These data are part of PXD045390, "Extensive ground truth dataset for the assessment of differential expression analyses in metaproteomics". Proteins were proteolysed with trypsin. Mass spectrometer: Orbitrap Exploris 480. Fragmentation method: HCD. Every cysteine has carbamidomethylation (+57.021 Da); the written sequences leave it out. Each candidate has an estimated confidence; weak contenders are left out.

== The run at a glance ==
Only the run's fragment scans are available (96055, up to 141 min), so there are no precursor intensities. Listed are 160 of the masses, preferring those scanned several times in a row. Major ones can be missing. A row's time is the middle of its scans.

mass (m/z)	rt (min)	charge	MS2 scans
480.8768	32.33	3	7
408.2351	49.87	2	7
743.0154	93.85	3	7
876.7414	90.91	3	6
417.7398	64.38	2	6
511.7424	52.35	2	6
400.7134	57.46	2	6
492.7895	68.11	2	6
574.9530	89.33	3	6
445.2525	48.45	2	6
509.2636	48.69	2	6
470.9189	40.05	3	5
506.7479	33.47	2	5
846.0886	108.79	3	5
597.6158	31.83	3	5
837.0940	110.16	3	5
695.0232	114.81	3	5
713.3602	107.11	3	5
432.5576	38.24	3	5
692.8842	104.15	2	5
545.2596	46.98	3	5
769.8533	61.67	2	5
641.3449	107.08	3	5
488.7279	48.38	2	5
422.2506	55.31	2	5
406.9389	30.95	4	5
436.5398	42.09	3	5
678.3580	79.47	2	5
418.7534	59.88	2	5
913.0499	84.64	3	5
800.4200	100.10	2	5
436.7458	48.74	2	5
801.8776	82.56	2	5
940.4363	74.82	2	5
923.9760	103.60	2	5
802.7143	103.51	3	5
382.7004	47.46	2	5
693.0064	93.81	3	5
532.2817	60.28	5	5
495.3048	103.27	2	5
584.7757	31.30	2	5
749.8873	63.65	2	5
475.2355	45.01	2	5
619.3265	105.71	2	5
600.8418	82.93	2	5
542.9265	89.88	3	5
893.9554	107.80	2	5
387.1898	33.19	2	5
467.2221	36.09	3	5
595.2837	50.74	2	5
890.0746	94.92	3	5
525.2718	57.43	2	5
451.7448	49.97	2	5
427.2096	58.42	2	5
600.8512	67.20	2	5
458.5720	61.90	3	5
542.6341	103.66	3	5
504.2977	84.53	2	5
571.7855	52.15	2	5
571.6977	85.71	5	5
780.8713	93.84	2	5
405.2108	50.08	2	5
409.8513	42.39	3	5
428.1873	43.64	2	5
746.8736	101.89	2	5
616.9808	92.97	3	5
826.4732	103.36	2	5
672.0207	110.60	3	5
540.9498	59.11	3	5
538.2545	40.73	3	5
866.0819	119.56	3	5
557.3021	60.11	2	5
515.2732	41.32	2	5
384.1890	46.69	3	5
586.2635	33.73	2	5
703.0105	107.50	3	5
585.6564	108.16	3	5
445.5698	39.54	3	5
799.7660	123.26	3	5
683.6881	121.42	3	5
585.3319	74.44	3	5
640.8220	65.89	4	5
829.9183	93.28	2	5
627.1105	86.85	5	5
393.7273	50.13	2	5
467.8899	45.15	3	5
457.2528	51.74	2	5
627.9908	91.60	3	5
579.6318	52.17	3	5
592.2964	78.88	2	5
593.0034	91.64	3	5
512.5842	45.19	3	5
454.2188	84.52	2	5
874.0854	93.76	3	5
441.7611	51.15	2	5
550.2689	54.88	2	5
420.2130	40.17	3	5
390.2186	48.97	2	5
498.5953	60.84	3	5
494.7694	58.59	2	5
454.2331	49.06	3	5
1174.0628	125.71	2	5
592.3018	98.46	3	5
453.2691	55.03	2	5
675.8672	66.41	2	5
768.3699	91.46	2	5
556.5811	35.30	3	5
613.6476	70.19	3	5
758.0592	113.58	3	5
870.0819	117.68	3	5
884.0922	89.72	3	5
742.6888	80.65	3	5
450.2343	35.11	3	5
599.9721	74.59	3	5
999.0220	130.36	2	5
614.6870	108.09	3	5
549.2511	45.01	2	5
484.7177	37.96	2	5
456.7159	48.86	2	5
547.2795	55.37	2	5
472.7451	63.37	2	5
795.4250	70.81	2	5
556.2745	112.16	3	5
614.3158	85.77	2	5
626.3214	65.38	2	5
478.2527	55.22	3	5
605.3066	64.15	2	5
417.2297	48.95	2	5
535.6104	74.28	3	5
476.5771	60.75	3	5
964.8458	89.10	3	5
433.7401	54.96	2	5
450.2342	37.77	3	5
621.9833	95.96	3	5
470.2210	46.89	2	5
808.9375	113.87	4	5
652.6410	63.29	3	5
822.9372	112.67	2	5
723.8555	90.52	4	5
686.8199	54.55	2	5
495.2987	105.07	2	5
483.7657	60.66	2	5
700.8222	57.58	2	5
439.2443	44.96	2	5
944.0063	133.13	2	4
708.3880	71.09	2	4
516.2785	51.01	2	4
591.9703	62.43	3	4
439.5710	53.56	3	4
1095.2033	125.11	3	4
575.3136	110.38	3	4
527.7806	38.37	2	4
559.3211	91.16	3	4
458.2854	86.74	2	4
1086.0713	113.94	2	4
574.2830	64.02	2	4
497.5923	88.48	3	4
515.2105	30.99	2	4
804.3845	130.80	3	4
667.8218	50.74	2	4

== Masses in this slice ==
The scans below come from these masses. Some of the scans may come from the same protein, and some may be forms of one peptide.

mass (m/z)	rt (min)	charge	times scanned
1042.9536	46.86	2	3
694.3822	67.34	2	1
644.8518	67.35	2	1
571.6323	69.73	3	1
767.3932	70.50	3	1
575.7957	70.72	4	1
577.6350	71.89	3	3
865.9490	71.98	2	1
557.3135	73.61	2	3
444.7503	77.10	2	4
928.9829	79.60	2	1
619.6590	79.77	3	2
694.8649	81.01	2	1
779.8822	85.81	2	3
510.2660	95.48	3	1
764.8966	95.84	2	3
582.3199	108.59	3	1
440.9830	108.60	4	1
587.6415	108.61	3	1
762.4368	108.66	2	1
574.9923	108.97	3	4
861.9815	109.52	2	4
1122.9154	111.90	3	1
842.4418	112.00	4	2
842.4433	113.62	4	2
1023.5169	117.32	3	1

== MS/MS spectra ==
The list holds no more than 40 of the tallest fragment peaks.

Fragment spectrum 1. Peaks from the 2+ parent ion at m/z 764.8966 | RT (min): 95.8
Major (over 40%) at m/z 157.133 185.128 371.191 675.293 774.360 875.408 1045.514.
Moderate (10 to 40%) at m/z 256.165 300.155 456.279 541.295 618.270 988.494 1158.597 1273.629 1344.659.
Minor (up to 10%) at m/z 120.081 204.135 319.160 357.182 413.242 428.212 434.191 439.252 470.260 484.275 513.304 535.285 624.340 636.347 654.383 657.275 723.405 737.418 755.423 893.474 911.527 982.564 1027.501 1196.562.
Call: ALADLGLTVGPSDDGK
Posterior probability: 99%
Assigned peaks: [(157.133, "a2"), (185.128, "b2"), (204.135, "y2"), (256.165, "b3"), (300.155, "internal LAD"), (319.160, "y3"), (371.191, "b4"), (413.242, "internal LADL"), (434.191, "y4"), (456.279, "a5"), (484.275, "b5"), (513.304, "a6"), (541.295, "b6"), (618.270, "y6"), (654.383, "b7"), (657.275, "y7-H2O"), (675.293, "y7"), (737.418, "b8-H2O"), (755.423, "b8"), (774.360, "y8"), (875.408, "y9"), (911.527, "b10"), (988.494, "y10"), (1027.501, "y11-H2O"), (1045.514, "y11"), (1158.597, "y12"), (1273.629, "y13"), (1344.659, "y14")]

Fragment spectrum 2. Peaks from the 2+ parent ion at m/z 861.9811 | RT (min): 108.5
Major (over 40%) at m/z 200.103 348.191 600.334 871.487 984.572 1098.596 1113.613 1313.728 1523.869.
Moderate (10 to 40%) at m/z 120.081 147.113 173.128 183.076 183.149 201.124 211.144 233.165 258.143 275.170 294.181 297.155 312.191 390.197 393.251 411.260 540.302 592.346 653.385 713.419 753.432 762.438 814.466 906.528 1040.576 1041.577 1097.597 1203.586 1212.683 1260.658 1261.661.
Call: AQPLTVELGTLPIDQK
Posterior probability: 99%
Assigned peaks: [(147.113, "y1"), (183.076, "b2-NH3"), (183.149, "internal PL-CO"), (200.103, "b2"), (211.144, "internal PL"), (258.143, "y2-NH3"), (275.170, "y2"), (294.181, "internal PLT-H2O"), (297.155, "b3"), (312.191, "internal PLT"), (390.197, "y3"), (411.260, "internal PLTV"), (540.302, "internal PLTVE"), (592.346, "b6-H2O"), (600.334, "y5"), (653.385, "internal PLTVEL"), (713.419, "y6"), (753.432, "y14-H2O++"), (762.438, "y14++"), (814.466, "y7"), (871.487, "y8"), (984.572, "y9"), (1113.613, "y10"), (1212.683, "y11"), (1313.728, "y12"), (1523.869, "y14")]
Apparently also in the isolation window: SIFIYGPINQELAQK (2+), giving b2 201.124, b3 348.191, y9 1040.576, y10 1097.597, y11 1260.658

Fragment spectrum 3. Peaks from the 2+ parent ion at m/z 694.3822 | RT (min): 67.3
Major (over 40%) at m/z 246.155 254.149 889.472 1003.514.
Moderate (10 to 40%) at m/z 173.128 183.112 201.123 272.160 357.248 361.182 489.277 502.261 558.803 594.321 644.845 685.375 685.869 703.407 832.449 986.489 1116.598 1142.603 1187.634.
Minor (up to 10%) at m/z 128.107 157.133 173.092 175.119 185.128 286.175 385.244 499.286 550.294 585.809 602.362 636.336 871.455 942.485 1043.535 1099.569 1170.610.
Call: VTALNGETIKDAR
Posterior probability: 99%
Assigned peaks: [(157.133, "internal AL-CO"), (173.092, "internal TA"), (173.128, "a2"), (175.119, "y1"), (183.112, "b2-H2O"), (185.128, "internal AL"), (201.123, "b2"), (246.155, "y2"), (254.149, "b3-H2O"), (272.160, "b3"), (286.175, "internal TAL"), (357.248, "a4"), (361.182, "y3"), (385.244, "b4"), (489.277, "y4"), (499.286, "b5"), (502.261, "y9++"), (550.294, "y10-NH3++"), (558.803, "y10++"), (585.809, "y11-NH3++"), (594.321, "y11++"), (602.362, "y5"), (636.336, "y12-NH3++"), (644.845, "y12++"), (685.375, "precursor-H2O++"), (685.869, "precursor-NH3++"), (703.407, "y6"), (832.449, "y7"), (871.455, "y8-H2O"), (889.472, "y8"), (986.489, "y9-NH3"), (1003.514, "y9"), (1099.569, "y10-NH3"), (1116.598, "y10"), (1142.603, "b11"), (1170.610, "y11-NH3"), (1187.634, "y11")]

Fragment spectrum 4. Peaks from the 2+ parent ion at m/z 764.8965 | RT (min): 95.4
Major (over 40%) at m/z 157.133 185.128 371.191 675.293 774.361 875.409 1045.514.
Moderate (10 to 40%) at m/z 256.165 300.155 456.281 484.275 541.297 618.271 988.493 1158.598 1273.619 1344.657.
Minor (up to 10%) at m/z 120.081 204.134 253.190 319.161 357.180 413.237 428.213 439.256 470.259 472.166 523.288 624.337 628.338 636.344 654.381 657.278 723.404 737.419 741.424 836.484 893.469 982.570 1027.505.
Same precursor as scan 1 and at about the same time. Recurring here: scan 1's y7, y8, y9, y10, y11, y12, y13 and y14.
Call: ALADLGLTVGPSDDGK
Posterior probability: 99%
Assigned peaks: [(157.133, "a2"), (185.128, "b2"), (204.134, "y2"), (256.165, "b3"), (300.155, "internal LAD"), (319.161, "y3"), (371.191, "b4"), (413.237, "internal LADL"), (456.281, "a5"), (472.166, "internal PSDDG"), (484.275, "b5"), (523.288, "b6-H2O"), (541.297, "b6"), (618.271, "y6"), (654.381, "b7"), (657.278, "y7-H2O"), (675.293, "y7"), (737.419, "b8-H2O"), (774.361, "y8"), (836.484, "b9-H2O"), (875.409, "y9"), (988.493, "y10"), (1027.505, "y11-H2O"), (1045.514, "y11"), (1158.598, "y12"), (1273.619, "y13"), (1344.657, "y14")]

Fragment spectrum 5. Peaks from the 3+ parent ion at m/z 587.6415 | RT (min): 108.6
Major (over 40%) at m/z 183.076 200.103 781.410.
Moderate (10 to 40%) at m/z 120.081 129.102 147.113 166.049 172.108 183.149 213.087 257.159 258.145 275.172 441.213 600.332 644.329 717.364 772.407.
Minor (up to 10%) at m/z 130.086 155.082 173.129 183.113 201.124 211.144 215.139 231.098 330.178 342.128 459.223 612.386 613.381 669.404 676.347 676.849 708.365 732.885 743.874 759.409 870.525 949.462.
Call: AQPLTVELGTLPIDQK, carrying a calcium ion in place of two protons (+37.947 Da) at an undetermined site
Posterior probability: 40%
Assigned peaks: [(129.102, "y1-H2O"), (130.086, "y1-NH3"), (147.113, "y1"), (172.108, "a2"), (173.129, "internal TV-CO"), (183.076, "b2-NH3"), (183.113, "internal TV-H2O"), (183.149, "internal PL-CO"), (200.103, "b2"), (201.124, "internal TV"), (211.144, "internal PL"), (215.139, "internal LT"), (257.159, "y2-H2O"), (258.145, "y2-NH3"), (275.172, "y2"), (600.332, "y5"), (676.347, "y12++"), (676.849, "y12++ isotope"), (732.885, "y13++"), (772.407, "y14-H2O++"), (781.410, "y14++")]

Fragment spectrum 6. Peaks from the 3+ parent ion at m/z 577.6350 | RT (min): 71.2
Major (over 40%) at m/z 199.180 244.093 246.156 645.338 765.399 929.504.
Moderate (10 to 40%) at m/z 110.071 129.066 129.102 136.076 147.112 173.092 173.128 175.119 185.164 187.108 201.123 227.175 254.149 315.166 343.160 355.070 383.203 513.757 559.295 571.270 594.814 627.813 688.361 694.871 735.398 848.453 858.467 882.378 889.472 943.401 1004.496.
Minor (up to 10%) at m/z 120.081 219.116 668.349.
Relative to scan 3, the neutral mass is about 343.13 Da heavier. The peaks in common include scan 3's y1, y2 and y8.
Call: AGDVVTALN(deam)GETIKDAR
Posterior probability: 99%
Assigned peaks: [(129.066, "b2"), (175.119, "y1"), (244.093, "b3"), (246.156, "y2"), (315.166, "a4"), (343.160, "b4"), (559.295, "y10++"), (594.814, "y11++"), (645.338, "y12++"), (694.871, "y13++"), (735.398, "y14-H2O++"), (889.472, "y8"), (1004.496, "y9")]

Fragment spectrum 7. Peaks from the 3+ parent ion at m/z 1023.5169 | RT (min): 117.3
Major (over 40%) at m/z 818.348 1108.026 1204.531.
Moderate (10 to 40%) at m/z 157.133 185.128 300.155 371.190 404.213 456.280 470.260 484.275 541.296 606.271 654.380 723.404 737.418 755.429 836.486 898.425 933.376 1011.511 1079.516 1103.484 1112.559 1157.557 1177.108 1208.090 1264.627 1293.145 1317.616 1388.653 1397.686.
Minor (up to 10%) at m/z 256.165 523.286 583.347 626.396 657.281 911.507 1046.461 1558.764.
Against scan 1, the neutral mass is about 1539.75 Da heavier. The peaks in common include scan 1's b2, b3, b4, b5, b6, b7, b8 and b10.
Call: ALADLGLTVGPSDDGKGLAITGIDPDSDAADK
Posterior probability: 99%
Assigned peaks: [(157.133, "a2"), (185.128, "b2"), (256.165, "b3"), (300.155, "internal LAD"), (371.190, "b4"), (404.213, "y4"), (456.280, "a5"), (484.275, "b5"), (523.286, "b6-H2O"), (541.296, "b6"), (606.271, "y6"), (654.380, "b7"), (737.418, "b8-H2O"), (755.429, "b8"), (818.348, "y8"), (836.486, "b9-H2O"), (911.507, "b10"), (933.376, "y9"), (1046.461, "y10"), (1079.516, "y22++"), (1103.484, "y11"), (1108.026, "y23++"), (1157.557, "y24++"), (1204.531, "y12"), (1208.090, "y25++"), (1264.627, "y26++"), (1293.145, "y27++"), (1317.616, "y13"), (1388.653, "y14"), (1558.764, "y16")]

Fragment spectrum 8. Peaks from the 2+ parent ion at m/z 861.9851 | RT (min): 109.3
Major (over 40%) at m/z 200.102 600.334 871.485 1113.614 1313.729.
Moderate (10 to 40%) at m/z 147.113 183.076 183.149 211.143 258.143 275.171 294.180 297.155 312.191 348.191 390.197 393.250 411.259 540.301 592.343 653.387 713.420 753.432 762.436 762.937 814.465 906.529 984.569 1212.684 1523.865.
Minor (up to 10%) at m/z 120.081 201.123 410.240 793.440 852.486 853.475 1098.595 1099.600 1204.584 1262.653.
Same precursor as scan 2. Shared peaks include scan 2's y7, y8, y9, y10, y11, y12, y14 and y14++.
Call: AQPLTVELGTLPIDQK
Posterior probability: 99%
Assigned peaks: [(147.113, "y1"), (183.076, "b2-NH3"), (183.149, "internal PL-CO"), (200.102, "b2"), (201.123, "internal TV"), (211.143, "internal PL"), (258.143, "y2-NH3"), (275.171, "y2"), (294.180, "internal PLT-H2O"), (297.155, "b3"), (312.191, "internal PLT"), (390.197, "y3"), (410.240, "b4"), (411.259, "internal PLTV"), (540.301, "internal PLTVE"), (592.343, "b6-H2O"), (600.334, "y5"), (653.387, "internal PLTVEL"), (713.420, "y6"), (753.432, "y14-H2O++"), (762.436, "y14++"), (762.937, "y14++ isotope"), (814.465, "y7"), (852.486, "b8"), (853.475, "precursor-NH3++"), (871.485, "y8"), (984.569, "y9"), (1113.614, "y10"), (1212.684, "y11"), (1313.729, "y12"), (1523.865, "y14")]

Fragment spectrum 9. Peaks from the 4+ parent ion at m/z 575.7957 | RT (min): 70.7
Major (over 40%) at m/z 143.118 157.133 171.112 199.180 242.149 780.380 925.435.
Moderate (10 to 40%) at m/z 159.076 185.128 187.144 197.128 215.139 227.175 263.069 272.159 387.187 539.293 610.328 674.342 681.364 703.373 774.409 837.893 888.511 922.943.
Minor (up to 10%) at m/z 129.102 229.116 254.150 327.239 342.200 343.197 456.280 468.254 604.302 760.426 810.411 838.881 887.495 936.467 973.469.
Call: GLAITGIDPDSDAADKGIKEGEK
Posterior probability: 90%
Assigned peaks: [(129.102, "y1-H2O"), (143.118, "a2"), (157.133, "internal LA-CO"), (159.076, "internal TG"), (171.112, "b2"), (185.128, "internal LA"), (187.144, "internal IT-CO"), (197.128, "internal IT-H2O"), (215.139, "internal IT"), (229.116, "internal ID"), (242.149, "b3"), (254.150, "internal ITG-H2O"), (272.159, "internal ITG"), (343.197, "y6-H2O++"), (387.187, "internal TGID"), (456.280, "b5"), (674.342, "y13++"), (760.426, "y7"), (780.380, "y15++"), (837.893, "y16++"), (888.511, "y8"), (922.943, "y18++"), (973.469, "y19++")]
Apparently also in the isolation window: LIDEAAAAAVAH (2+), giving b2 227.175, b3 342.200, y5 468.254, y6 539.293, y7 610.328, y8 681.364, y9 810.411, y10 925.435

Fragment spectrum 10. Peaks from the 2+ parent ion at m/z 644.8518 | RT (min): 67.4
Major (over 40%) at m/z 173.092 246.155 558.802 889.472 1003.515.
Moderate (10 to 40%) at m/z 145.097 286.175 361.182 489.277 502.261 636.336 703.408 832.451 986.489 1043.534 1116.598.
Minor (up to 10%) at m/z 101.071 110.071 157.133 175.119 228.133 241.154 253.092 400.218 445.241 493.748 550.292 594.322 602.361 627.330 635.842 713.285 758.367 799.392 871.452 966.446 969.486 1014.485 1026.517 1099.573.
Relative to scan 3, the neutral mass is about 99.06 Da lighter. Recurring here: scan 3's y6, y7, y8, y9, y9++, y10, y10++ and y11++. Moved by the same mass: that scan's b4 to 286.175 (b3 here), b5 to 400.218 (b4 here), b11 to 1043.534 (b10 here).
Call: TALNGETIKDAR
Posterior probability: 90%
Assigned peaks: [(145.097, "a2"), (173.092, "b2"), (175.119, "y1"), (228.133, "internal LN"), (246.155, "y2"), (286.175, "b3"), (361.182, "y3"), (400.218, "b4"), (445.241, "y8++"), (489.277, "y4"), (493.748, "y9-NH3++"), (502.261, "y9++"), (550.292, "y10-NH3++"), (558.802, "y10++"), (594.322, "y11++"), (602.361, "y5"), (635.842, "precursor-H2O++"), (636.336, "precursor-NH3++"), (703.408, "y6"), (832.451, "y7"), (889.472, "y8"), (986.489, "y9-NH3"), (1003.515, "y9"), (1026.517, "b10-NH3"), (1043.534, "b10"), (1099.573, "y10-NH3"), (1116.598, "y10")]

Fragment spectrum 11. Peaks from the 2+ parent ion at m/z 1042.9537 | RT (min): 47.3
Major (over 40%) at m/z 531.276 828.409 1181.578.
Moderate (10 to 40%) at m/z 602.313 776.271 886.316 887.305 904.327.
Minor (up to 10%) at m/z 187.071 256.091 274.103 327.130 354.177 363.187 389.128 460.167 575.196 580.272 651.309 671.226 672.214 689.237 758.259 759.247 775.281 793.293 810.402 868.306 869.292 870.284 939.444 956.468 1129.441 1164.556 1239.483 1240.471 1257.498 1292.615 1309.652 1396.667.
Call: DASADDNSQPQQPEAPASEK
Posterior probability: 99%
Assigned peaks: [(187.071, "b2"), (256.091, "b3-H2O"), (274.103, "b3"), (327.130, "b4-H2O"), (354.177, "internal QPQ"), (363.187, "y3"), (389.128, "internal SADD"), (460.167, "b5"), (531.276, "y5"), (575.196, "b6"), (580.272, "internal PQQPE"), (602.313, "y6"), (651.309, "internal PQQPEA"), (671.226, "b7-H2O"), (672.214, "b7-NH3"), (689.237, "b7"), (758.259, "b8-H2O"), (759.247, "b8-NH3"), (776.271, "b8"), (810.402, "y8-H2O"), (828.409, "y8"), (886.316, "b9-H2O"), (887.305, "b9-NH3"), (904.327, "b9"), (939.444, "y9-NH3"), (956.468, "y9"), (1129.441, "b11"), (1164.556, "y11-NH3"), (1181.578, "y11"), (1239.483, "b12-H2O"), (1240.471, "b12-NH3"), (1257.498, "b12"), (1292.615, "y12-NH3"), (1396.667, "y13")]

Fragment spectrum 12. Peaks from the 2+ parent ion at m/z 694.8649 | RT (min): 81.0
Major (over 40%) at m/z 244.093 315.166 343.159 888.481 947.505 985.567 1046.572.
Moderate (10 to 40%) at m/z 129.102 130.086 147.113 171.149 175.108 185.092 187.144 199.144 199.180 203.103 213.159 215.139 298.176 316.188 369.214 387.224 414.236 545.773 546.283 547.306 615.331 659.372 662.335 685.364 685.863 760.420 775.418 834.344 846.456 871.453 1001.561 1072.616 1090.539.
Relative to scan 6, this peptide measures about 342.17 Da lighter. Shared peaks include scan 6's b3 and b4. Shifted by that mass: that scan's y8 to 547.306 (y5 here), y9 to 662.335 (y6 here).
Call: AGDVVTALN(deam)GETIK
Posterior probability: 99%
Assigned peaks: [(129.102, "y1-H2O"), (130.086, "y1-NH3"), (147.113, "y1"), (244.093, "b3"), (315.166, "a4"), (343.159, "b4"), (547.306, "y5"), (662.335, "y6"), (685.863, "precursor-H2O++"), (775.418, "y7"), (846.456, "y8"), (947.505, "y9"), (1046.572, "y10")]

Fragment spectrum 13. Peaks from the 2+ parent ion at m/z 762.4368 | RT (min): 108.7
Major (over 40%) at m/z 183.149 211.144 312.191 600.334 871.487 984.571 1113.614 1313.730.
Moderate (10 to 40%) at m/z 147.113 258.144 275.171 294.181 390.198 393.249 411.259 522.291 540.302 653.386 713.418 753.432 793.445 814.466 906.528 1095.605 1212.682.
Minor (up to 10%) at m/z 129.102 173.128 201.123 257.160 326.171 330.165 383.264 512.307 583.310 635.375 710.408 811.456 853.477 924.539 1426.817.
Compared with scan 2, this peptide measures about 199.09 Da lighter. Recurring here: that scan's y5, y6, y7, y8, y9, y10, y11 and y12.
Call: PLTVELGTLPIDQK
Posterior probability: 99%
Assigned peaks: [(129.102, "y1-H2O"), (147.113, "y1"), (173.128, "internal TV-CO"), (183.149, "a2"), (201.123, "internal TV"), (211.144, "b2"), (257.160, "y2-H2O"), (258.144, "y2-NH3"), (275.171, "y2"), (294.181, "b3-H2O"), (312.191, "b3"), (326.171, "internal PID"), (330.165, "internal TVE"), (383.264, "a4"), (390.198, "y3"), (393.249, "b4-H2O"), (411.259, "b4"), (512.307, "a5"), (522.291, "b5-H2O"), (540.302, "b5"), (583.310, "y5-NH3"), (600.334, "y5"), (635.375, "b6-H2O"), (653.386, "b6"), (710.408, "b7"), (713.418, "y6"), (753.432, "precursor-H2O++"), (793.445, "b8-H2O"), (811.456, "b8"), (814.466, "y7"), (853.477, "y8-H2O"), (871.487, "y8"), (906.528, "b9-H2O"), (924.539, "b9"), (984.571, "y9"), (1095.605, "y10-H2O"), (1113.614, "y10"), (1212.682, "y11"), (1313.730, "y12"), (1426.817, "y13")]

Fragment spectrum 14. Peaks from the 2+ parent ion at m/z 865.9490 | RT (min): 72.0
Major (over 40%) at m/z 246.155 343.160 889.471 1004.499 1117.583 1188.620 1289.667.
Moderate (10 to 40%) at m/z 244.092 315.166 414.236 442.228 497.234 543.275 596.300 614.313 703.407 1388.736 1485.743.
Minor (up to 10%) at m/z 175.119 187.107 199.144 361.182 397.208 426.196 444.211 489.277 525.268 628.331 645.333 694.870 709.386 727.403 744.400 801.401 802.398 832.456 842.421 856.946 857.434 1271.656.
The same neutral mass as scan 6, at another charge. The peaks in common include scan 6's b3, b4, y1, y2, y8, y9, y12++ and y13++.
Call: AGDVVTALN(deam)GETIKDAR
Posterior probability: 99%
Assigned peaks: [(175.119, "y1"), (199.144, "internal VV"), (244.092, "b3"), (246.155, "y2"), (315.166, "a4"), (343.160, "b4"), (361.182, "y3"), (414.236, "a5"), (442.228, "b5"), (489.277, "y4"), (525.268, "b6-H2O"), (543.275, "b6"), (596.300, "b7-H2O"), (614.313, "b7"), (645.333, "y12++"), (694.870, "y13++"), (703.407, "y6"), (709.386, "b8-H2O"), (727.403, "b8"), (744.400, "y14++"), (832.456, "y7"), (842.421, "b9"), (856.946, "precursor-H2O++"), (857.434, "precursor-NH3++"), (889.471, "y8"), (1004.499, "y9"), (1117.583, "y10"), (1188.620, "y11"), (1271.656, "y12-H2O"), (1289.667, "y12"), (1388.736, "y13"), (1485.743, "b15")]

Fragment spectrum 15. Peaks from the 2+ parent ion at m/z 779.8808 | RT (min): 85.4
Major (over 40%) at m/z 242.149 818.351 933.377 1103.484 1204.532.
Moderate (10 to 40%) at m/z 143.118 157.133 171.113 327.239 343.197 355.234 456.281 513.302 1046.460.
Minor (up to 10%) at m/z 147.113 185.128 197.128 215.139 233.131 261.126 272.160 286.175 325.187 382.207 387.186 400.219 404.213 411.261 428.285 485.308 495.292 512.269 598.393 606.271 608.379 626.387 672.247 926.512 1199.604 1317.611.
Compared with scan 9, the neutral mass is about 741.41 Da lighter. Shared peaks include scan 9's b2, b3 and b5.
Call: GLAITGIDPDSDAADK
Posterior probability: 99%
Assigned peaks: [(143.118, "a2"), (147.113, "y1"), (157.133, "internal LA-CO"), (171.113, "b2"), (185.128, "internal LA"), (197.128, "internal IT-H2O"), (215.139, "internal IT"), (242.149, "b3"), (272.160, "internal ITG"), (286.175, "internal AIT"), (327.239, "a4"), (343.197, "internal AITG"), (355.234, "b4"), (387.186, "y4-NH3"), (404.213, "y4"), (428.285, "a5"), (456.281, "b5"), (485.308, "a6"), (495.292, "b6-H2O"), (513.302, "b6"), (598.393, "a7"), (606.271, "y6"), (608.379, "b7-H2O"), (626.387, "b7"), (818.351, "y8"), (933.377, "y9"), (1046.460, "y10"), (1103.484, "y11"), (1204.532, "y12"), (1317.611, "y13")]

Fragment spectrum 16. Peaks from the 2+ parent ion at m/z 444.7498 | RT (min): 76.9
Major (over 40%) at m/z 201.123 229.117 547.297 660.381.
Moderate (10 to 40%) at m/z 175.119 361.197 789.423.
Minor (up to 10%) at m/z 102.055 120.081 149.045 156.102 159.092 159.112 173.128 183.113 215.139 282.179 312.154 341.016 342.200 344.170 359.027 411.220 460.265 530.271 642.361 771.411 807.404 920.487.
Call: VELSVWR
Posterior probability: 99%
Assigned peaks: [(102.055, "Imm-E"), (159.092, "Imm-W"), (175.119, "y1"), (201.123, "a2"), (229.117, "b2"), (342.200, "b3"), (344.170, "y2-NH3"), (361.197, "y2"), (411.220, "b4-H2O"), (460.265, "y3"), (530.271, "y4-NH3"), (547.297, "y4"), (660.381, "y5"), (771.411, "y6-H2O"), (789.423, "y6")]

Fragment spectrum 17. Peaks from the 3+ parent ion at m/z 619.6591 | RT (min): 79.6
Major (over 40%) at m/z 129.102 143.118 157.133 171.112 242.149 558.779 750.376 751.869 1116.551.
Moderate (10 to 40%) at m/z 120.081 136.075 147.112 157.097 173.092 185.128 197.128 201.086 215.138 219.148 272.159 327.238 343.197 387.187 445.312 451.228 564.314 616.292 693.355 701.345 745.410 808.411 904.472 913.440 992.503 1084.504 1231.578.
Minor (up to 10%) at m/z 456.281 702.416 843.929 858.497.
Against scan 15, this peptide measures about 298.21 Da heavier. The peaks in common include that scan's b2, b3, b5 and y1. Moved by the same mass: scan 15's y4 to 702.416 (y7 here), y6 to 904.472 (y9 here), y8 to 1116.551 (y11 here), y9 to 1231.578 (y12 here).
Call: GLAITGIDPDSDAADKGIK
Posterior probability: 99%
Assigned peaks: [(129.102, "y1-H2O"), (143.118, "a2"), (147.112, "y1"), (157.133, "internal LA-CO"), (171.112, "b2"), (185.128, "internal LA"), (197.128, "internal IT-H2O"), (215.138, "internal IT"), (242.149, "b3"), (272.159, "y5-NH3++"), (343.197, "y7-NH3++"), (387.187, "internal TGID"), (445.312, "y4"), (456.281, "b5"), (558.779, "y11++"), (616.292, "y12++"), (701.345, "y14++"), (702.416, "y7"), (751.869, "y15++"), (808.411, "y16++"), (843.929, "y17++"), (904.472, "y9"), (1116.551, "y11"), (1231.578, "y12")]

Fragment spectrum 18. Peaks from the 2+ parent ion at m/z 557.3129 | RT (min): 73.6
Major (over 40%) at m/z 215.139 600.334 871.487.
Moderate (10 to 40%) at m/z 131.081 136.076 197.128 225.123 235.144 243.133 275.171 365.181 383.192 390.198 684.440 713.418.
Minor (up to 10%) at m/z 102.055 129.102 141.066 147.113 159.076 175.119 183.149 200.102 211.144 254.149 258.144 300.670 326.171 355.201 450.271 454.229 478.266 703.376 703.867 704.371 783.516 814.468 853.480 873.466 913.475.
Against scan 13, the neutral mass is about 410.25 Da lighter. The peaks in common include scan 13's y1, y2, y3, y5, y6, y7 and y8. Shifted by that mass: scan 13's b6 to 243.133 (b2 here).
Call: ELGTLPIDQK
Posterior probability: 99%
Assigned peaks: [(102.055, "a1"), (129.102, "y1-H2O"), (131.081, "internal GT-CO"), (141.066, "internal GT-H2O"), (147.113, "y1"), (159.076, "internal GT"), (183.149, "internal LP-CO"), (211.144, "internal LP"), (215.139, "a2"), (225.123, "b2-H2O"), (243.133, "b2"), (258.144, "y2-NH3"), (275.171, "y2"), (300.670, "y5++"), (326.171, "internal PID"), (383.192, "b4-H2O"), (390.198, "y3"), (454.229, "internal PIDQ"), (600.334, "y5"), (713.418, "y6"), (814.468, "y7"), (853.480, "y8-H2O"), (871.487, "y8")]

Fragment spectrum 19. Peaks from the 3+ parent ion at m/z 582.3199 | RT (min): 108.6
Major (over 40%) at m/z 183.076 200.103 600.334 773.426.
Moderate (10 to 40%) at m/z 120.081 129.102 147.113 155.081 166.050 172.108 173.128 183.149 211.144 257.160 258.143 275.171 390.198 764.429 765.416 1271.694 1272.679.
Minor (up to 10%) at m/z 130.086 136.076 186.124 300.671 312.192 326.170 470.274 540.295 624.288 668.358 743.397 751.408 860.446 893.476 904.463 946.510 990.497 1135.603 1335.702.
Call: AQPLTVELGTLPIDQK, carrying a sodium ion in place of a proton (+21.982 Da) at an undetermined site
Posterior probability: 40%
Assigned peaks: [(129.102, "y1-H2O"), (130.086, "y1-NH3"), (147.113, "y1"), (172.108, "a2"), (183.076, "b2-NH3"), (183.149, "internal PL-CO"), (200.103, "b2"), (211.144, "internal PL"), (257.160, "y2-H2O"), (258.143, "y2-NH3"), (275.171, "y2"), (300.671, "y5++"), (312.192, "internal PLT"), (326.170, "internal PID"), (390.198, "y3"), (600.334, "y5"), (668.358, "y12++"), (764.429, "y14-H2O++"), (773.426, "y14++"), (1135.603, "y10"), (1335.702, "y12")]

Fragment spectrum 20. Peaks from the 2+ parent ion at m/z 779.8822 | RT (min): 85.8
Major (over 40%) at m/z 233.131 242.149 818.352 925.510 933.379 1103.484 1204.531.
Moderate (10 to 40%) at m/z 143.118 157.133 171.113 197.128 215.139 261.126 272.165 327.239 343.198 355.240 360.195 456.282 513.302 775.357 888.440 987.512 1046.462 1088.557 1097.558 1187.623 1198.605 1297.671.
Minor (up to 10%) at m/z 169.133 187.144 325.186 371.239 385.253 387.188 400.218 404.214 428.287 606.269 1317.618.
The same precursor as scan 15 and at about the same time. Shared peaks include that scan's y4, y6, y8, y9, y10, y11, y12 and y13.
Call: GLAITGIDPDSDAADK
Posterior probability: 99%
Assigned peaks: [(143.118, "a2"), (171.113, "b2"), (187.144, "internal IT-CO"), (197.128, "internal IT-H2O"), (215.139, "internal IT"), (242.149, "b3"), (343.198, "internal AITG"), (387.188, "y4-NH3"), (404.214, "y4"), (428.287, "a5"), (456.282, "b5"), (513.302, "b6"), (606.269, "y6"), (818.352, "y8"), (933.379, "y9"), (1046.462, "y10"), (1103.484, "y11"), (1204.531, "y12"), (1317.618, "y13")]
Apparently also in the isolation window: M(ox)IVTGDPSQIDLPR (2+), giving b2 261.126, b3 360.195, y3 385.253, y8 925.510, y10 1097.558, y11 1198.605, y12 1297.671

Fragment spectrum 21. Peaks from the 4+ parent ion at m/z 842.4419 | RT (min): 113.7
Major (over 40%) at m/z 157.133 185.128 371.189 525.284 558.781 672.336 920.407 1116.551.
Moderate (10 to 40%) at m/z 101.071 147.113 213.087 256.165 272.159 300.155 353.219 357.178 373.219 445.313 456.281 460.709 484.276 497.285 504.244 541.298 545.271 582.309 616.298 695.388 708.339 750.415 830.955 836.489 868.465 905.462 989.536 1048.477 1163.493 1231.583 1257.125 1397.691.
Compared with scan 7, the neutral mass is about 298.21 Da heavier. Recurring here: scan 7's b2, b3, b4, b5 and b6. Shifted by that mass, divided by the ion's charge: that scan's y8 to 1116.551 (y11 here), y9 to 1231.583 (y12 here), y23++ to 1257.125 (y26++ here).
Call: ALADLGLTVGPSDDGKGLAITGIDPDSDAADKGIK
Posterior probability: 90%
Assigned peaks: [(147.113, "y1"), (157.133, "a2"), (185.128, "b2"), (213.087, "internal DP"), (256.165, "b3"), (272.159, "y5-NH3++"), (300.155, "internal LAD"), (357.178, "internal ADLG"), (371.189, "b4"), (445.313, "y4"), (456.281, "a5"), (484.276, "b5"), (541.298, "b6"), (558.781, "y11++"), (616.298, "y12++"), (836.489, "b9-H2O"), (1116.551, "y11"), (1231.583, "y12"), (1257.125, "y26++")]

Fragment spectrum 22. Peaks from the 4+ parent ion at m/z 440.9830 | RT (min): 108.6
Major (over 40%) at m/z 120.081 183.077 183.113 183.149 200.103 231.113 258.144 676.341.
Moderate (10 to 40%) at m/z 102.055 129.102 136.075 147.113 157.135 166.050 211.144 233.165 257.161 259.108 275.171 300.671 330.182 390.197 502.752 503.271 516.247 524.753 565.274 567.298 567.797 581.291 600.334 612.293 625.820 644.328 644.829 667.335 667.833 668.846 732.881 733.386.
Relative to scan 8, this peptide measures about 37.95 Da heavier. Recurring here: that scan's b2, y1, y2, y3 and y5.
Call: AQPLTVELGTLPIDQK with a calcium ion in place of two protons (+37.947 Da) (unlocalised)
Posterior probability: 90%
Assigned peaks: [(129.102, "y1-H2O"), (147.113, "y1"), (183.077, "b2-NH3"), (200.103, "b2"), (257.161, "y2-H2O"), (258.144, "y2-NH3"), (275.171, "y2"), (300.671, "y5++"), (390.197, "y3"), (600.334, "y5"), (625.820, "y11++"), (667.335, "y12-H2O++"), (667.833, "y12-NH3++"), (676.341, "y12++"), (732.881, "y13++"), (733.386, "y13++ isotope")]

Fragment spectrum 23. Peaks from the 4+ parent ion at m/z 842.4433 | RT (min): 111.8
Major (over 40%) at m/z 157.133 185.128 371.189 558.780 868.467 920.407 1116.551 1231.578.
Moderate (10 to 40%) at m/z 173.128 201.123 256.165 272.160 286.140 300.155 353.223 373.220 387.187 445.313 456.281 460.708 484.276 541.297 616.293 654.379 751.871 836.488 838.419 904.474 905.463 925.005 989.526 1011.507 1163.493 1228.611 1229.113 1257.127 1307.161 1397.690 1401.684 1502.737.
Same precursor as scan 21, but 2 min earlier. The peaks in common include scan 21's b5, b6, y4, y11, y11++, y12, y12++ and y26++.
Call: ALADLGLTVGPSDDGKGLAITGIDPDSDAADKGIK
Posterior probability: 90%
Assigned peaks: [(157.133, "a2"), (173.128, "internal TV-CO"), (185.128, "b2"), (201.123, "internal TV"), (256.165, "b3"), (272.160, "y5-NH3++"), (286.140, "internal DLG"), (300.155, "internal LAD"), (371.189, "b4"), (387.187, "internal TGID"), (445.313, "y4"), (456.281, "a5"), (484.276, "b5"), (541.297, "b6"), (558.780, "y11++"), (616.293, "y12++"), (654.379, "b7"), (751.871, "y15++"), (836.488, "b9-H2O"), (838.419, "y26+++"), (904.474, "y9"), (1116.551, "y11"), (1228.611, "y25++"), (1229.113, "y25++ isotope"), (1231.578, "y12"), (1257.127, "y26++"), (1401.684, "y14"), (1502.737, "y15")]

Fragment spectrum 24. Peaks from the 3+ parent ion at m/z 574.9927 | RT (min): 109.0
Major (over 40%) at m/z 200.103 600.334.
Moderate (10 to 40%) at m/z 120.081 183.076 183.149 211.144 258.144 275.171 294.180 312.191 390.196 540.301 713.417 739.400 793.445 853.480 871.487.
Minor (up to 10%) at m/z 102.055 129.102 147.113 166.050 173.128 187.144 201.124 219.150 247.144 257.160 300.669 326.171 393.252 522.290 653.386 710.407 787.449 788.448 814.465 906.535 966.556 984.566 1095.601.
Same neutral mass as scan 8, at another charge and at about the same time. Recurring here: that scan's y1, y2, y3, y5, y6, y7, y8 and y9.
Call: AQPLTVELGTLPIDQK
Posterior probability: 99%
Assigned peaks: [(102.055, "Imm-E"), (129.102, "y1-H2O"), (147.113, "y1"), (173.128, "internal TV-CO"), (183.076, "b2-NH3"), (183.149, "internal PL-CO"), (200.103, "b2"), (201.124, "internal TV"), (211.144, "internal PL"), (257.160, "y2-H2O"), (258.144, "y2-NH3"), (275.171, "y2"), (294.180, "internal PLT-H2O"), (300.669, "y5++"), (312.191, "internal PLT"), (326.171, "internal PID"), (390.196, "y3"), (540.301, "internal PLTVE"), (600.334, "y5"), (653.386, "internal PLTVEL"), (713.417, "y6"), (739.400, "b7"), (814.465, "y7"), (853.480, "y8-H2O"), (871.487, "y8"), (966.556, "y9-H2O"), (984.566, "y9"), (1095.601, "y10-H2O")]

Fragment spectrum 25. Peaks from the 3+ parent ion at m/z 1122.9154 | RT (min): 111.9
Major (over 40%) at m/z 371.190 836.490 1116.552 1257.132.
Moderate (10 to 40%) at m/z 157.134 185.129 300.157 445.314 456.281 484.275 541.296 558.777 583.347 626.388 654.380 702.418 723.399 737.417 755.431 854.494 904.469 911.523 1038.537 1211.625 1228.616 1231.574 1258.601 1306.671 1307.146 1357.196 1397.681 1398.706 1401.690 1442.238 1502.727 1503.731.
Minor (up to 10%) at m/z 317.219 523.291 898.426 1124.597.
Same neutral mass as scan 21, in a different charge state, but 2 min earlier. Shared peaks include scan 21's b4, b5, b6, y4, y11, y11++, y12 and y26++.
Call: ALADLGLTVGPSDDGKGLAITGIDPDSDAADKGIK
Posterior probability: 90%
Assigned peaks: [(157.134, "a2"), (185.129, "b2"), (300.157, "internal LAD"), (317.219, "y3"), (371.190, "b4"), (445.314, "y4"), (456.281, "a5"), (484.275, "b5"), (523.291, "b6-H2O"), (541.296, "b6"), (558.777, "y11++"), (626.388, "a7"), (654.380, "b7"), (702.418, "y7"), (737.417, "b8-H2O"), (755.431, "b8"), (836.490, "b9-H2O"), (854.494, "b9"), (904.469, "y9"), (911.523, "b10"), (1116.552, "y11"), (1228.616, "y25++"), (1231.574, "y12"), (1257.132, "y26++"), (1306.671, "y27++"), (1357.196, "y28++"), (1401.690, "y14"), (1442.238, "y30++"), (1502.727, "y15"), (1503.731, "y15 isotope")]

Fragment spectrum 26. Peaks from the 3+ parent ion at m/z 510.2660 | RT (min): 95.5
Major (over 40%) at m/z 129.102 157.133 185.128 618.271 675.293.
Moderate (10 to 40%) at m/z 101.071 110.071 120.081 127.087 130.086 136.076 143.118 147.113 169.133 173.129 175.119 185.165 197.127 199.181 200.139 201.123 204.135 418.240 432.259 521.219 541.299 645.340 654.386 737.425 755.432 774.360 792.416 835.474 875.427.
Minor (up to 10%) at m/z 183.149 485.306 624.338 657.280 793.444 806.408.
Same neutral mass as scan 4, in a different charge state and at about the same time. The peaks in common include that scan's b2, b6, b7, y2, y6, y7, y8 and y9.
Call: ALADLGLTVGPSDDGK
Posterior probability: 99%
Assigned peaks: [(129.102, "y1-H2O"), (130.086, "y1-NH3"), (147.113, "y1"), (157.133, "a2"), (173.129, "internal TV-CO"), (185.128, "b2"), (201.123, "internal TV"), (204.135, "y2"), (521.219, "y5"), (541.299, "b6"), (618.271, "y6"), (654.386, "b7"), (657.280, "y7-H2O"), (675.293, "y7"), (737.425, "b8-H2O"), (755.432, "b8"), (774.360, "y8"), (875.427, "y9")]

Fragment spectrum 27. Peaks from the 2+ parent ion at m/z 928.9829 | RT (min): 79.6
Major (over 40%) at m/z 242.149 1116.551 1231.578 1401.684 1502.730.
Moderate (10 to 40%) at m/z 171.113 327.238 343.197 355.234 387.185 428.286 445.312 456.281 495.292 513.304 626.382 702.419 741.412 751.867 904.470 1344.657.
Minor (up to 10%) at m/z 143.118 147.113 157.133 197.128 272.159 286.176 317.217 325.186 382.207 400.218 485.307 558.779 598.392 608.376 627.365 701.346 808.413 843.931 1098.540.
Same neutral mass as scan 17, at another charge and at about the same time. The peaks in common include that scan's y9, y11, y11++, y12, y14++, y15++, y16++ and y17++.
Call: GLAITGIDPDSDAADKGIK
Posterior probability: 99%
Assigned peaks: [(143.118, "a2"), (147.113, "y1"), (171.113, "b2"), (242.149, "b3"), (272.159, "internal ITG"), (286.176, "internal AIT"), (317.217, "y3"), (327.238, "a4"), (343.197, "internal AITG"), (355.234, "b4"), (387.185, "internal TGID"), (428.286, "y4-NH3"), (445.312, "y4"), (456.281, "b5"), (485.307, "a6"), (495.292, "b6-H2O"), (513.304, "b6"), (558.779, "y11++"), (598.392, "a7"), (608.376, "b7-H2O"), (626.382, "b7"), (701.346, "y14++"), (702.419, "y7"), (741.412, "b8"), (751.867, "y15++"), (808.413, "y16++"), (843.931, "y17++"), (904.470, "y9"), (1098.540, "y11-H2O"), (1116.551, "y11"), (1231.578, "y12"), (1344.657, "y13"), (1401.684, "y14"), (1502.730, "y15")]

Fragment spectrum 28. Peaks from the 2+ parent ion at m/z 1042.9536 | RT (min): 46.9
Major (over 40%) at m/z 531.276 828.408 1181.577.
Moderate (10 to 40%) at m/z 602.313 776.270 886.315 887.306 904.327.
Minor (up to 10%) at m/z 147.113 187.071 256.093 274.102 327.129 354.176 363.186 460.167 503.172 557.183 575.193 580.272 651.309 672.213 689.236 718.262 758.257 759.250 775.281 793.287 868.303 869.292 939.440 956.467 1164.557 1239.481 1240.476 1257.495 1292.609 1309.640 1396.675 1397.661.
Same precursor as scan 11 and at about the same time. Recurring here: scan 11's b12, y3, y5, y6, y8, y9, y11 and y13.
Call: DASADDNSQPQQPEAPASEK
Posterior probability: 99%
Assigned peaks: [(147.113, "y1"), (187.071, "b2"), (256.093, "b3-H2O"), (274.102, "b3"), (327.129, "b4-H2O"), (354.176, "internal QPQ"), (363.186, "y3"), (460.167, "b5"), (531.276, "y5"), (557.183, "b6-H2O"), (575.193, "b6"), (580.272, "internal PQQPE"), (602.313, "y6"), (651.309, "internal PQQPEA"), (672.213, "b7-NH3"), (689.236, "b7"), (758.257, "b8-H2O"), (776.270, "b8"), (828.408, "y8"), (886.315, "b9-H2O"), (887.306, "b9-NH3"), (904.327, "b9"), (939.440, "y9-NH3"), (956.467, "y9"), (1164.557, "y11-NH3"), (1181.577, "y11"), (1239.481, "b12-H2O"), (1240.476, "b12-NH3"), (1257.495, "b12"), (1292.609, "y12-NH3"), (1309.640, "y12"), (1396.675, "y13")]

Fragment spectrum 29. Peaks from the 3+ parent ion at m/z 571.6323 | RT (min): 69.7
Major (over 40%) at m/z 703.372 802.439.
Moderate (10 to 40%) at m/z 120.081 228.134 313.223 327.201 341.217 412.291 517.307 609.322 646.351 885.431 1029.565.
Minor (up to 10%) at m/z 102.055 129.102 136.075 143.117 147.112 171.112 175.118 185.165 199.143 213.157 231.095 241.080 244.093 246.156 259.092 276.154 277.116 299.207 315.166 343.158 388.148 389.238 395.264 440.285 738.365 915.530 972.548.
Call: AGDVVTALN(-nh3)GETIKDAR
Posterior probability: 35%
Assigned peaks: [(102.055, "Imm-E"), (175.118, "y1"), (244.093, "b3"), (246.156, "y2"), (315.166, "a4"), (343.158, "b4")]

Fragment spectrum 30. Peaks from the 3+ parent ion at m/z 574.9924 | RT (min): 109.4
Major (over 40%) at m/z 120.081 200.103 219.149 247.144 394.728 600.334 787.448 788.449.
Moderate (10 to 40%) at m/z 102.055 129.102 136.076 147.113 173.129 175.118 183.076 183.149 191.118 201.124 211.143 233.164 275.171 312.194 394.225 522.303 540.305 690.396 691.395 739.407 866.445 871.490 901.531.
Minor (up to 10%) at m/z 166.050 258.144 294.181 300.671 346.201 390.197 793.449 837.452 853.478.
The same neutral mass as scan 8, at another charge and at about the same time. Shared peaks include that scan's b2, y1, y2, y3, y5 and y8.
Call: AQPLTVELGTLPIDQK
Posterior probability: 90%
Assigned peaks: [(102.055, "Imm-E"), (129.102, "y1-H2O"), (147.113, "y1"), (183.076, "b2-NH3"), (200.103, "b2"), (258.144, "y2-NH3"), (275.171, "y2"), (294.181, "internal PLT-H2O"), (300.671, "y5++"), (312.194, "internal PLT"), (390.197, "y3"), (540.305, "internal PLTVE"), (600.334, "y5"), (853.478, "y8-H2O"), (871.490, "y8")]

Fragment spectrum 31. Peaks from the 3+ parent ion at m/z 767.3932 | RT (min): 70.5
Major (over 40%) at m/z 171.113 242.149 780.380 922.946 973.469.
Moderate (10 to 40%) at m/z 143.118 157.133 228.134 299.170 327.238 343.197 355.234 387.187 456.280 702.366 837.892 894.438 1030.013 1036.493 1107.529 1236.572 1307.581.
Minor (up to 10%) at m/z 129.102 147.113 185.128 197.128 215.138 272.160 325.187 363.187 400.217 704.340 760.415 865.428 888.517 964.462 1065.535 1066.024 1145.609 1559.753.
The same neutral mass as scan 9, at another charge and at about the same time. Recurring here: that scan's b3, b5, y7, y8, y15++, y16++, y18++ and y19++.
Call: GLAITGIDPDSDAADKGIKEGEK
Posterior probability: 99%
Assigned peaks: [(129.102, "y1-H2O"), (143.118, "a2"), (147.113, "y1"), (157.133, "internal LA-CO"), (171.113, "b2"), (185.128, "internal LA"), (197.128, "internal IT-H2O"), (215.138, "internal IT"), (242.149, "b3"), (272.160, "internal ITG"), (327.238, "a4"), (343.197, "y6-H2O++"), (355.234, "b4"), (387.187, "internal TGID"), (456.280, "b5"), (760.415, "y7"), (780.380, "y15++"), (837.892, "y16++"), (888.517, "y8"), (894.438, "y17++"), (922.946, "y18++"), (964.462, "y19-H2O++"), (973.469, "y19++"), (1030.013, "y20++"), (1065.535, "y21++"), (1145.609, "y11"), (1559.753, "y15")]
Apparently also in the isolation window: GGLAEAGNYPELSEK (2+), giving b3 228.134, b4 299.170, y3 363.187, y6 702.366, y7 865.428, y9 1036.493, y10 1107.529, y11 1236.572

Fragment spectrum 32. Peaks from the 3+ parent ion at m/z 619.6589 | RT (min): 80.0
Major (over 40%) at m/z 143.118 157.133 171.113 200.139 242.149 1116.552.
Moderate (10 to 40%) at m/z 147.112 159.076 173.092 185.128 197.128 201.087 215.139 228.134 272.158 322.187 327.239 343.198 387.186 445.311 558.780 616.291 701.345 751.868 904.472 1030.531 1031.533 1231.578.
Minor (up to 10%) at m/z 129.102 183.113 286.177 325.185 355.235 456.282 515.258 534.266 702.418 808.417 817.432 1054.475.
Same precursor as scan 17 and at about the same time. The peaks in common include that scan's y9, y11, y11++, y12, y12++, y14++, y15++ and y16++.
Call: GLAITGIDPDSDAADKGIK
Posterior probability: 99%
Assigned peaks: [(129.102, "y1-H2O"), (143.118, "a2"), (147.112, "y1"), (157.133, "internal LA-CO"), (159.076, "internal TG"), (171.113, "b2"), (185.128, "internal LA"), (197.128, "internal IT-H2O"), (215.139, "internal IT"), (242.149, "b3"), (272.158, "y5-NH3++"), (286.177, "internal AIT"), (327.239, "a4"), (343.198, "y7-NH3++"), (355.235, "b4"), (387.186, "internal TGID"), (445.311, "y4"), (456.282, "b5"), (558.780, "y11++"), (616.291, "y12++"), (701.345, "y14++"), (702.418, "y7"), (751.868, "y15++"), (808.417, "y16++"), (817.432, "y8"), (904.472, "y9"), (1116.552, "y11"), (1231.578, "y12")]

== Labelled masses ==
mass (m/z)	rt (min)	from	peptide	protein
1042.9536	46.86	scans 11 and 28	DASADDNSQPQQPEAPASEK	degP1
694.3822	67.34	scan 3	VTALNGETIKDAR	degP1
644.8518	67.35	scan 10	TALNGETIKDAR	degP1
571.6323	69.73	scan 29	AGDVVTALN(-nh3)GETIKDAR (only a guess)	degP1, if the peptide is right
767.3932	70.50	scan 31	GLAITGIDPDSDAADKGIKEGEK	degP1
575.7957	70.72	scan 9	GLAITGIDPDSDAADKGIKEGEK	degP1
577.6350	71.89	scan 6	AGDVVTALN(deam)GETIKDAR	degP1
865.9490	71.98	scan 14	AGDVVTALN(deam)GETIKDAR	degP1
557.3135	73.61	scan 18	ELGTLPIDQK	degP1
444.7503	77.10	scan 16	VELSVWR	degP1
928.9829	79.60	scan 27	GLAITGIDPDSDAADKGIK	degP1
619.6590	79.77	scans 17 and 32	GLAITGIDPDSDAADKGIK	degP1
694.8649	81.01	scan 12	AGDVVTALN(deam)GETIK	degP1
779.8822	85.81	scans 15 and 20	GLAITGIDPDSDAADK	degP1
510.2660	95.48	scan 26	ALADLGLTVGPSDDGK	degP1
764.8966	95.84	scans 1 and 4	ALADLGLTVGPSDDGK	degP1
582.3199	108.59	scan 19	AQPLTVELGTLPIDQK with a sodium ion in place of a proton (+21.982 Da); the site is not settled (only a guess)	degP1, if the peptide is right
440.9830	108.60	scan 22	AQPLTVELGTLPIDQK, carrying a calcium ion in place of two protons (+37.947 Da) at an undetermined site	degP1
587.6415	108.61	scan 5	AQPLTVELGTLPIDQK, carrying a calcium ion in place of two protons (+37.947 Da) at an undetermined site (only a guess)	degP1, if the peptide is right
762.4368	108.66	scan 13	PLTVELGTLPIDQK	degP1
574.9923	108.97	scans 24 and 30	AQPLTVELGTLPIDQK	degP1
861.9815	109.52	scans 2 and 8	AQPLTVELGTLPIDQK	degP1
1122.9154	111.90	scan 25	ALADLGLTVGPSDDGKGLAITGIDPDSDAADKGIK	degP1
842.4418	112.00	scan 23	ALADLGLTVGPSDDGKGLAITGIDPDSDAADKGIK	degP1
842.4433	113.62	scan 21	ALADLGLTVGPSDDGKGLAITGIDPDSDAADKGIK	degP1
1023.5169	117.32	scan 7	ALADLGLTVGPSDDGKGLAITGIDPDSDAADK	degP1

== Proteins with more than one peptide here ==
- Scans 1, 2, 3, 4, 6, 7, 8, 9, 10, 11, 12, 13, 14, 15, 16, 17, 18, 20, 21, 22, 23, 24, 25, 26, 27, 28, 30, 31 and 32: 15 peptides of Probable periplasmic serine endoprotease DegP-like (degP1, Q1MJC5, Rhizobium johnstonii). These scans cover residues 365-381, 396-402 and 406-480 of its 531 residues. Scans 5, 19 and 29 may belong here too.